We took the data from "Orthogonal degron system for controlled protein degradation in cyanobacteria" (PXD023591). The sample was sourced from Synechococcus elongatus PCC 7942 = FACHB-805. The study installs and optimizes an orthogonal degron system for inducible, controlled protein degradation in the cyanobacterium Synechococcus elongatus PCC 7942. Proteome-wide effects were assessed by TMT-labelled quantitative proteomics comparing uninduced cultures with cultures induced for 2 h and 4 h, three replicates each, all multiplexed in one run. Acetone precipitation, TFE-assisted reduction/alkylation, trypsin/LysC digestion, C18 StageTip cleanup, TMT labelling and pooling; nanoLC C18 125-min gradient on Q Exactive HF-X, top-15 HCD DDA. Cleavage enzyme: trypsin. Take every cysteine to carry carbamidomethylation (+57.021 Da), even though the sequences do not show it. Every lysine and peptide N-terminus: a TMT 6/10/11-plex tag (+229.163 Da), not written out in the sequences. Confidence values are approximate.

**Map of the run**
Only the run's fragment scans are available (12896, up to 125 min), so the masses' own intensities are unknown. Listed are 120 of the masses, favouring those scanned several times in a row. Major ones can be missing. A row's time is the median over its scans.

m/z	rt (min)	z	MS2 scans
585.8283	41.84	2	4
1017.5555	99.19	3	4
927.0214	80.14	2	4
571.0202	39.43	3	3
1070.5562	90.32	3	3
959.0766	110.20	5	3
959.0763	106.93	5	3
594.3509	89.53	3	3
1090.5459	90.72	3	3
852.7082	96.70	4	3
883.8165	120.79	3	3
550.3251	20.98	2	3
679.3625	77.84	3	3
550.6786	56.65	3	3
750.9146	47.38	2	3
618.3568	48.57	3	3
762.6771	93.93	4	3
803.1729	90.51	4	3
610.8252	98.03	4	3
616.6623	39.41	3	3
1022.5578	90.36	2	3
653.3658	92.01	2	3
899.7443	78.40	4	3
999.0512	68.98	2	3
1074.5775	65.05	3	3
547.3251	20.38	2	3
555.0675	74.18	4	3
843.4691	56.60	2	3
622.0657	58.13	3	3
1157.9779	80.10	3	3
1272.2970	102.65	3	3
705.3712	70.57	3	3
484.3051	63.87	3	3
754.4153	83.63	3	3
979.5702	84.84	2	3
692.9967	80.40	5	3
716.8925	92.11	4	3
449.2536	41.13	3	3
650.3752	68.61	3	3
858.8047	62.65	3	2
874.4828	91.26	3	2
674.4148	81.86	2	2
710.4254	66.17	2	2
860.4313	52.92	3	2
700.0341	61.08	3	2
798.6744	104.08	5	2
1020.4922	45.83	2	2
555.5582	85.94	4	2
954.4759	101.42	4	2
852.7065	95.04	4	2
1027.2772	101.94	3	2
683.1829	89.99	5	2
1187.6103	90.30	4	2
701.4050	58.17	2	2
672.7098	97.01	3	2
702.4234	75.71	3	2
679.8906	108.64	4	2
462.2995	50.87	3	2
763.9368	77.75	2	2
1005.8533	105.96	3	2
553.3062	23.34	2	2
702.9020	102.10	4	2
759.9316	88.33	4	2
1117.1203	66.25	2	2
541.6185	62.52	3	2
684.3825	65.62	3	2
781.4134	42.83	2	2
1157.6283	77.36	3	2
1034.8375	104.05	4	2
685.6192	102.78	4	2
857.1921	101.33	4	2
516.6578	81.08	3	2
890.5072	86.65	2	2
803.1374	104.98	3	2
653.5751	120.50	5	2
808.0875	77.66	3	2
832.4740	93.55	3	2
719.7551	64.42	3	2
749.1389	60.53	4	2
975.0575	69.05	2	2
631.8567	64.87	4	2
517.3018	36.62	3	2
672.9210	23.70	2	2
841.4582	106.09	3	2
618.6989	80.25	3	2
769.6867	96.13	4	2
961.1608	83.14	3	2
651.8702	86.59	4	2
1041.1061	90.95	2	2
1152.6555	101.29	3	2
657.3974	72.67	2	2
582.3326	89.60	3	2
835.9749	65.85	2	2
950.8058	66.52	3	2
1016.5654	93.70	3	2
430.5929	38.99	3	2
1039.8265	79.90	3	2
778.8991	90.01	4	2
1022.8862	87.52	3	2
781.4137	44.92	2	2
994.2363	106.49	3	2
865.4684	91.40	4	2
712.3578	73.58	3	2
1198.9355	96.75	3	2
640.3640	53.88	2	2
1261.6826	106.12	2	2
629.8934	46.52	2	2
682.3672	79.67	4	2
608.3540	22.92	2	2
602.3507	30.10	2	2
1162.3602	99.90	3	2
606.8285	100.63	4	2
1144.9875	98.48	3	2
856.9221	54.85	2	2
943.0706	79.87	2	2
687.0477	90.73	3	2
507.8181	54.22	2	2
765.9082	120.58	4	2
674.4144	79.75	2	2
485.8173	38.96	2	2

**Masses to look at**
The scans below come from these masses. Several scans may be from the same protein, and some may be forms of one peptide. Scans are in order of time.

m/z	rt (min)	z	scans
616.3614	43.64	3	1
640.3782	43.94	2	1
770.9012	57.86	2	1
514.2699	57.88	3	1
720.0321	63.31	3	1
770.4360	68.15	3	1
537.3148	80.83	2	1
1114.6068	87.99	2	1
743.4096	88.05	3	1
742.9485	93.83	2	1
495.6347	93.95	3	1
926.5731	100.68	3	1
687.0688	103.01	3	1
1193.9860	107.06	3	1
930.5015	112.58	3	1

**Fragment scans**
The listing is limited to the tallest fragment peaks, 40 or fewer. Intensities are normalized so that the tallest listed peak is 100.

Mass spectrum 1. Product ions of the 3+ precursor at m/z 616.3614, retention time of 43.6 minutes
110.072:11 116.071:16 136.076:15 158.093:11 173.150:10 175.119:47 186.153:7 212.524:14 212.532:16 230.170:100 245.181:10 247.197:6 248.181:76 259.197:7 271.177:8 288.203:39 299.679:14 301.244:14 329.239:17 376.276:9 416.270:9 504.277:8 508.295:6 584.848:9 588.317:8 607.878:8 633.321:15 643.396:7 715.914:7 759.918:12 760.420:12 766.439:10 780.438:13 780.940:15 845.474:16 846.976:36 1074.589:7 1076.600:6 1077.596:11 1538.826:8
Peak labels:
y1-NH3: 158.093
y1: 175.119
whole tag: 230.170
a1: 259.197
y12^2: 780.940
Candidate: GLSGGANFPVWKR (confidence 60%); or VFTVNSPSLLDRLR as its M+1 isotope (confidence 10%)

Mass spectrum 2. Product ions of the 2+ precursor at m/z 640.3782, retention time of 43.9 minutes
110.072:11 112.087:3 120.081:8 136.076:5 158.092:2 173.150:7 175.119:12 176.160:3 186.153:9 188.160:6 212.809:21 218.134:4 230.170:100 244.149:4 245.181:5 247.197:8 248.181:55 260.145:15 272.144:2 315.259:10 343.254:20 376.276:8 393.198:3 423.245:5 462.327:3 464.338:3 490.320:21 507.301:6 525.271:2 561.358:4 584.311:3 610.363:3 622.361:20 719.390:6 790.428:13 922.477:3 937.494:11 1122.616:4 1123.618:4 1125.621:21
Peak labels:
immonium F: 120.081
whole tag: 230.170
a1: 315.259
b1: 343.254
y1: 376.276
a2: 462.327
b2: 490.320
b3: 561.358
y5: 719.390
b6: 790.428
y7: 937.494
Candidate: LFAGGDNK (confidence 99%)

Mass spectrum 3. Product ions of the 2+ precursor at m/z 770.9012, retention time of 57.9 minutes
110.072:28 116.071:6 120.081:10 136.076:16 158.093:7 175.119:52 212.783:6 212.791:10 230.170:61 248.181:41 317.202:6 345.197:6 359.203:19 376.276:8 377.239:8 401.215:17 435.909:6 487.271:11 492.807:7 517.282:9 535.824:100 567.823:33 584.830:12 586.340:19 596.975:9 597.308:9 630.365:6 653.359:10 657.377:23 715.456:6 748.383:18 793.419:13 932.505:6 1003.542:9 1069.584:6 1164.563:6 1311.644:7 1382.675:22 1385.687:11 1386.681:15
Peak labels:
immonium F: 120.081
immonium Y: 136.076
y1-NH3: 158.093
y1: 175.119
whole tag: 230.170
b1: 377.239
b4: 748.383
y7: 793.419
b6: 932.505
b7: 1003.542
y10: 1164.563
Candidate: FQQDLAAYAER (confidence 99%)

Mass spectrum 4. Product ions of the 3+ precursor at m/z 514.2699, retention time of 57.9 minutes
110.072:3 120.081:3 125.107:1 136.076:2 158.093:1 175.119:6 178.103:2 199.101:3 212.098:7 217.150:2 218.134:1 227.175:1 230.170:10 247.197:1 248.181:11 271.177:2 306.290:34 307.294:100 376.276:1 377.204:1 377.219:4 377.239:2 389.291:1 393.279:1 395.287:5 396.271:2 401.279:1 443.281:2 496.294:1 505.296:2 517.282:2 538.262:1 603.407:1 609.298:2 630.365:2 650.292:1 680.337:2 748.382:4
The same neutral mass as scan 3, at another charge and at about the same time. Recurring here: scan 3's b1, b4 and y1.
Peak labels:
immonium F: 120.081
immonium Y: 136.076
y1-NH3: 158.093
y1: 175.119
whole tag: 230.170
b1: 377.239
b2: 505.296
y4: 538.262
y5: 609.298
y6: 680.337
b4: 748.382
Candidate: FQQDLAAYAER (confidence 90%)

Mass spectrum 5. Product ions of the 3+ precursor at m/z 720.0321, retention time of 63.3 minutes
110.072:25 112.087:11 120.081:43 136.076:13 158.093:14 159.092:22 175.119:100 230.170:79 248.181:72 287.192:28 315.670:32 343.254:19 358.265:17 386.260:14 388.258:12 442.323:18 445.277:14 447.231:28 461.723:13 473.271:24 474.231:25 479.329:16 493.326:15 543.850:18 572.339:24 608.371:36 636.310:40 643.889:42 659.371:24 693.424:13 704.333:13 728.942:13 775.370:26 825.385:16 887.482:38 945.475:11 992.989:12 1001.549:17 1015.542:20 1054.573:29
Peak labels:
immonium R-NH3: 112.087
immonium F: 120.081
y1-NH3: 158.093
immonium W: 159.092
y1: 175.119
whole tag: 230.170
b1: 287.192
y5^2: 315.670
a2: 445.277
y8-NH3^2: 461.723
b2: 473.271
y4: 474.231
b3: 572.339
y12^2: 636.310
b4: 659.371
y7-NH3: 825.385
b6: 887.482
b8: 1015.542
Candidate: GWVSLDAGFGPPDRPSDR (confidence 99%)
Likely also present: SKTPLTEAVAAADSQGR [z=3] - y4 447.231, y7 704.333, y8 775.370, y10 945.475

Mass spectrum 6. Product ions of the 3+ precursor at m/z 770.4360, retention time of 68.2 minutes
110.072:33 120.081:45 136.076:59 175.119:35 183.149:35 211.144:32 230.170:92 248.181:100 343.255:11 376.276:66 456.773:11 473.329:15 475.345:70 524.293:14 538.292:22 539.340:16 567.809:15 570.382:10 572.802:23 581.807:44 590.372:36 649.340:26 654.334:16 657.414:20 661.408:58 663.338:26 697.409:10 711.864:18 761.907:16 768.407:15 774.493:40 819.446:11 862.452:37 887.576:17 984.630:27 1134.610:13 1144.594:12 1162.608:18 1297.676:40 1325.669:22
Peak labels:
immonium F: 120.081
immonium Y: 136.076
int PL-CO: 183.149
int PL: 211.144
whole tag: 230.170
y1: 376.276
y2: 475.345
b7^2: 538.292
b8-H2O^2: 572.802
b8^2: 581.807
y3: 590.372
b9-H2O^2: 654.334
y4: 661.408
b9^2: 663.338
b10^2: 711.864
b11^2: 768.407
y5: 774.493
y6: 887.576
y7: 984.630
a8: 1134.610
b8-H2O: 1144.594
b8: 1162.608
a9: 1297.676
b9: 1325.669
Candidate: FRENEGLSYPLLADVK (confidence 99%)

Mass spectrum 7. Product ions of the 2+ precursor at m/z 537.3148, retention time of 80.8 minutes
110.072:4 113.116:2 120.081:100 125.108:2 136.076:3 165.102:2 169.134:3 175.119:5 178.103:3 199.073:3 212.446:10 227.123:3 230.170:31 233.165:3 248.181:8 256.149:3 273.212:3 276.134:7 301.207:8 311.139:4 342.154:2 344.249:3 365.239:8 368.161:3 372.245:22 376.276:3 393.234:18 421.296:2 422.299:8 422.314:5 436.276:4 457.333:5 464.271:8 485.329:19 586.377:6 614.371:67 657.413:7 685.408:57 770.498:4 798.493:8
Peak labels:
y1: 175.119
whole tag: 230.170
a1: 273.212
b1: 301.207
a2: 344.249
b2: 372.245
a3: 457.333
b3: 485.329
a4: 586.377
b4: 614.371
Candidate: AALERER (confidence 65%)

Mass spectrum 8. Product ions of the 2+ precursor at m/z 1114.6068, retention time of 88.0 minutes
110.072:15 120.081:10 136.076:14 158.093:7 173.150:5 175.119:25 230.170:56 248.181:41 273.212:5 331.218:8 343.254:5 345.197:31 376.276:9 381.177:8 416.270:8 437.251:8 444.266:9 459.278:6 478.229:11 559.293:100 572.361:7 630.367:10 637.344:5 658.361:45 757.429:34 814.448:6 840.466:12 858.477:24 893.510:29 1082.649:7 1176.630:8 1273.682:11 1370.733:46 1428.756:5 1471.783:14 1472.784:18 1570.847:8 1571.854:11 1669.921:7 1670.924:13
Peak labels:
immonium Y: 136.076
y1-NH3: 158.093
y1: 175.119
whole tag: 230.170
b1: 345.197
int PPAD: 381.177
a2: 416.270
y3: 437.251
b2: 444.266
int PPPAD: 478.229
b3: 559.293
a4: 630.367
y11^2: 637.344
b4: 658.361
b5: 757.429
b6-H2O: 840.466
b6: 858.477
y7: 893.510
y10: 1176.630
y11: 1273.682
y12: 1370.733
y13: 1471.783
y13 iso1: 1472.784
y14: 1570.847
y14 iso1: 1571.854
y15: 1669.921
y15 iso1: 1670.924
Candidate: DVDVVTPPPADILTEVYR (confidence 99%)

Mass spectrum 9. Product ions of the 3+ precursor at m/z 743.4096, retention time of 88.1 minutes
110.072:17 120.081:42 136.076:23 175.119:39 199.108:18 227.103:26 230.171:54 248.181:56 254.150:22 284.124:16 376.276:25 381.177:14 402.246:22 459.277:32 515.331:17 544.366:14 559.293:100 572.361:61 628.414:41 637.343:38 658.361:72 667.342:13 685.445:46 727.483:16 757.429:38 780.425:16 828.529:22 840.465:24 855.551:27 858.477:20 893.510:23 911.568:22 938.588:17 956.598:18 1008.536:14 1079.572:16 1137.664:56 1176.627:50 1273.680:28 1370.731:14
The same neutral mass as scan 8, at another charge and at about the same time. Recurring here: that scan's b5, b6, y1, y7, y10, y11, y11^2 and y12.
Peak labels:
immonium Y: 136.076
y1: 175.119
int TP: 199.108
whole tag: 230.171
int PAD: 284.124
int PPAD: 381.177
b3: 559.293
y11^2: 637.343
b4: 658.361
y5: 667.342
b5: 757.429
y6: 780.425
b6-H2O: 840.465
b6: 858.477
y7: 893.510
y8: 1008.536
y9: 1079.572
y10: 1176.627
y11: 1273.680
y12: 1370.731
Candidate: DVDVVTPPPADILTEVYR (confidence 99%)
Likely also present: TQLLGLTAPEM[Oxidation]TVLIGGLR [z=3] - y4 402.246, b2 459.277, y5 515.331, b3 572.361, y6 628.414, b4 685.445, y7 727.483, y8 828.529, b6 855.551, b7 956.598

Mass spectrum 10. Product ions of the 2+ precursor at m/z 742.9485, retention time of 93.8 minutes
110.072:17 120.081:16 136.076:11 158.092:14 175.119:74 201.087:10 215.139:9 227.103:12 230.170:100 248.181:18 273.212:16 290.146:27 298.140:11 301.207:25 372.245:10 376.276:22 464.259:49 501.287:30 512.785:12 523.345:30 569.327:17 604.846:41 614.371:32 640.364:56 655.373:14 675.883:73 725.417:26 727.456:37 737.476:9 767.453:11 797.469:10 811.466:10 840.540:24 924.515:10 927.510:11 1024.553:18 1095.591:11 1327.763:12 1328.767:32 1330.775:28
Peak labels:
y1-NH3: 158.092
y1: 175.119
whole tag: 230.170
a1: 273.212
y2: 290.146
b1: 301.207
b2: 372.245
b3: 501.287
b4: 614.371
b5: 727.456
b6: 840.540
Candidate: AAELLLLLEDR (confidence 99%)
Likely also present: RTVEPDPIAAAVLAELAGAEGITAHLR [z=4] - y7 767.453, b6 927.510, y10 1024.553, y11 1095.591

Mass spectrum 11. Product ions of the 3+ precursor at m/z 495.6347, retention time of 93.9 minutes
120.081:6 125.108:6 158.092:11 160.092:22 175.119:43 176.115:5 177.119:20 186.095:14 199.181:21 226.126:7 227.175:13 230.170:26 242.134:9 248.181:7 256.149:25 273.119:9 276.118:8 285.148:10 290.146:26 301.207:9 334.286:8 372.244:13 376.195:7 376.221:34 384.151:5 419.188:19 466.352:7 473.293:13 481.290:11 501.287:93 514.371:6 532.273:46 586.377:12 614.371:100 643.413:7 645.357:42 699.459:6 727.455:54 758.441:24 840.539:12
Same neutral mass as scan 10, at another charge and at about the same time. The peaks in common include scan 10's b1, b2, b3, b4, b5, b6, y1 and y2.
Peak labels:
y1-NH3: 158.092
y1: 175.119
int LL-CO: 199.181
int LL: 227.175
whole tag: 230.170
y2-NH3: 273.119
y2: 290.146
b1: 301.207
b2: 372.244
y3: 419.188
a3: 473.293
b3: 501.287
y4: 532.273
a4: 586.377
b4: 614.371
y5: 645.357
a5: 699.459
b5: 727.455
y6: 758.441
b6: 840.539
Candidate: AAELLLLLEDR (confidence 99%)

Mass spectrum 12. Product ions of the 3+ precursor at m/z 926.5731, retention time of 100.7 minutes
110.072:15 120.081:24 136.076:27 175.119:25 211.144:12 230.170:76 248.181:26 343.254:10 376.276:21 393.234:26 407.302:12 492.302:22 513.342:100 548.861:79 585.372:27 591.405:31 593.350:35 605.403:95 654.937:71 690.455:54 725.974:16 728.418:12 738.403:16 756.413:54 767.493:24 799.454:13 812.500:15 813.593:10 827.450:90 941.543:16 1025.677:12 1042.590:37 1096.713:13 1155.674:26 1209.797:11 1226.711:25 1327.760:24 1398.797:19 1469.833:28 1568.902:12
Peak labels:
y1: 175.119
int LP: 211.144
whole tag: 230.170
b1: 343.254
b3^2: 407.302
b5^2: 513.342
b6^2: 548.861
y5: 585.372
b7^2: 605.403
b8^2: 654.937
b9^2: 690.455
b10^2: 725.974
b11-H2O^2: 767.493
y7: 812.500
b3: 813.593
y8: 941.543
b5: 1025.677
y9: 1042.590
b6: 1096.713
y10: 1155.674
b7: 1209.797
y11: 1226.711
y12: 1327.760
y13: 1398.797
y14: 1469.833
y15: 1568.902
Candidate: IKLPDAIVAATALTENLPLVTR (confidence 99%)

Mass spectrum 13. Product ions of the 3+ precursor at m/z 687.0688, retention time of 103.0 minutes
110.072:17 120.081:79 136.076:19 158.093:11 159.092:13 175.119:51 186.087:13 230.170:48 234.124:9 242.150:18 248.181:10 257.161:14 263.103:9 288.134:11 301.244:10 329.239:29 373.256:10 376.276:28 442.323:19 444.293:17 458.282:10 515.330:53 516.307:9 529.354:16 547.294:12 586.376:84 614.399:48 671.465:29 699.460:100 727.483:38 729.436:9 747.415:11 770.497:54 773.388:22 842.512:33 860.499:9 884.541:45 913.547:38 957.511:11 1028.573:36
Peak labels:
immonium F: 120.081
y1-NH3: 158.093
y1: 175.119
int AN: 186.087
whole tag: 230.170
int GLA: 242.150
y2-NH3: 257.161
int FD: 263.103
a1: 301.244
b1: 329.239
y3: 373.256
b2: 442.323
y4: 444.293
y5: 515.330
b3: 529.354
b4: 586.376
y6: 614.399
a5: 671.465
b5: 699.460
y7: 727.483
b6: 770.497
y8: 842.512
b7: 884.541
y9: 913.547
y10: 1028.573
Candidate: VISGLANFDADLVAAVVR (confidence 99%)

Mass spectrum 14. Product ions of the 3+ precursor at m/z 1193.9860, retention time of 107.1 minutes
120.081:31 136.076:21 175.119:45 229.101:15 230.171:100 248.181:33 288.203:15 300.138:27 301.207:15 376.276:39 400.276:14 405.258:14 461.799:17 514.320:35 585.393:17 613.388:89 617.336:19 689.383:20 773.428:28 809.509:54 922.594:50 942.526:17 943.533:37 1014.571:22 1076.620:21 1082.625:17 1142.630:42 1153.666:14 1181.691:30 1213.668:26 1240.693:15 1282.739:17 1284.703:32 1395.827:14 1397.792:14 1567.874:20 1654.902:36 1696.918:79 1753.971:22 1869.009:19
Peak labels:
y1: 175.119
int PM: 229.101
whole tag: 230.171
int APM: 300.138
b1: 301.207
b2: 400.276
b3: 514.320
a4: 585.393
b4: 613.388
y6: 617.336
y8: 773.428
b6: 809.509
b7: 922.594
y10: 943.533
y11: 1014.571
b8: 1082.625
y13: 1142.630
b9: 1153.666
y14: 1213.668
b10: 1240.693
y15: 1284.703
y16: 1397.792
y19: 1696.918
y21: 1869.009
Candidate: AVNVPVLCASGLSDVTAPMAIAAGAAGIGVGSAINR (confidence 99%)

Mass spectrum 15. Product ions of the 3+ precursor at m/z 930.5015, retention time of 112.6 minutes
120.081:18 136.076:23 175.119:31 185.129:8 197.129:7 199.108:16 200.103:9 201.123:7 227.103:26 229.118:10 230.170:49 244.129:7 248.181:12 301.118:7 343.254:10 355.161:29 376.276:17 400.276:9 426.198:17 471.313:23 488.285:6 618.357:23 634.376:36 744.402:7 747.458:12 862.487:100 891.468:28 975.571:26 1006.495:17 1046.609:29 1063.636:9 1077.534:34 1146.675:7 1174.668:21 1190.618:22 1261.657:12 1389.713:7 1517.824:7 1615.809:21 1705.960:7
Peak labels:
immonium F: 120.081
immonium Y: 136.076
y1: 175.119
int LA: 185.129
int PE-CO: 199.108
int AQ: 200.103
int LD-CO: 201.123
int PE: 227.103
int LD: 229.118
whole tag: 230.170
int QPE: 355.161
b2: 400.276
int AQPE: 426.198
b3: 471.313
y4: 488.285
b4: 634.376
y6: 744.402
b5: 747.458
b6: 862.487
y7: 891.468
b7: 975.571
y8: 1006.495
b8: 1046.609
y9: 1077.534
a9: 1146.675
b9: 1174.668
y10: 1190.618
y11: 1261.657
y12: 1389.713
y14: 1615.809
Candidate: GLAYLDLAQPEQAIADFQQALER (confidence 98%)

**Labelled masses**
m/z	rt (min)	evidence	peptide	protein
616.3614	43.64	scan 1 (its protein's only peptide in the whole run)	GLSGGANFPVWKR (uncertain)	Serine protease (Q31QI9), if the peptide is right (rests on one peptide)
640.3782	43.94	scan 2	LFAGGDNK	hisI
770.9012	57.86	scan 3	FQQDLAAYAER	thioredoxin-dependent peroxiredoxin (Q31QJ5)
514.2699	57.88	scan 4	FQQDLAAYAER	thioredoxin-dependent peroxiredoxin (Q31QJ5)
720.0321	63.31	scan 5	GWVSLDAGFGPPDRPSDR	Peptidase C14 caspase domain-containing protein (Q31RJ1)
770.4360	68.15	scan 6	FRENEGLSYPLLADVK	thioredoxin-dependent peroxiredoxin (Q31QJ5)
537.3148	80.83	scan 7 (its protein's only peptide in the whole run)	AALERER (uncertain)	Phage portal protein, lambda (Q31QA4), if the peptide is right (rests on one peptide)
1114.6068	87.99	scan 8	DVDVVTPPPADILTEVYR	hisI
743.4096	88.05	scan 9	DVDVVTPPPADILTEVYR	hisI
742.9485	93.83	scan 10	AAELLLLLEDR	Peptidase C14 caspase domain-containing protein (Q31RJ1)
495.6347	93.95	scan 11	AAELLLLLEDR	Peptidase C14 caspase domain-containing protein (Q31RJ1)
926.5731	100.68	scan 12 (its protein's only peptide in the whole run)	IKLPDAIVAATALTENLPLVTR	sepT2 (rests on one peptide)
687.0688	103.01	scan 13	VISGLANFDADLVAAVVR	DUF561 domain-containing protein (Q31P52)
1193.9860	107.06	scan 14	AVNVPVLCASGLSDVTAPMAIAAGAAGIGVGSAINR	DUF561 domain-containing protein (Q31P52)
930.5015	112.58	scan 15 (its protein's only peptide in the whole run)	GLAYLDLAQPEQAIADFQQALER	TPR repeat (Q31MQ8) (rests on one peptide)

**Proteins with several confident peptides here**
- Scans 2, 8 and 9: 2 peptides of Histidine biosynthesis bifunctional protein HisIE (hisI, Q31LP4). These scans cover residues 111-128 and 146-153 of its 211 residues.
- Scans 3, 4 and 6: 2 peptides of thioredoxin-dependent peroxiredoxin (Synpcc7942_0642, Q31QJ5). These scans cover residues 84-94 and 112-127 of its 181 residues.
- Scans 5, 10 and 11: 2 peptides of Peptidase C14 caspase domain-containing protein (Synpcc7942_0296, Q31RJ1). These scans cover residues 165-182 and 529-539 of its 671 residues.
- Scans 13 and 14: 2 peptides of DUF561 domain-containing protein (Synpcc7942_1137, Q31P52). These scans cover residues 19-36 and 186-221 of its 248 residues.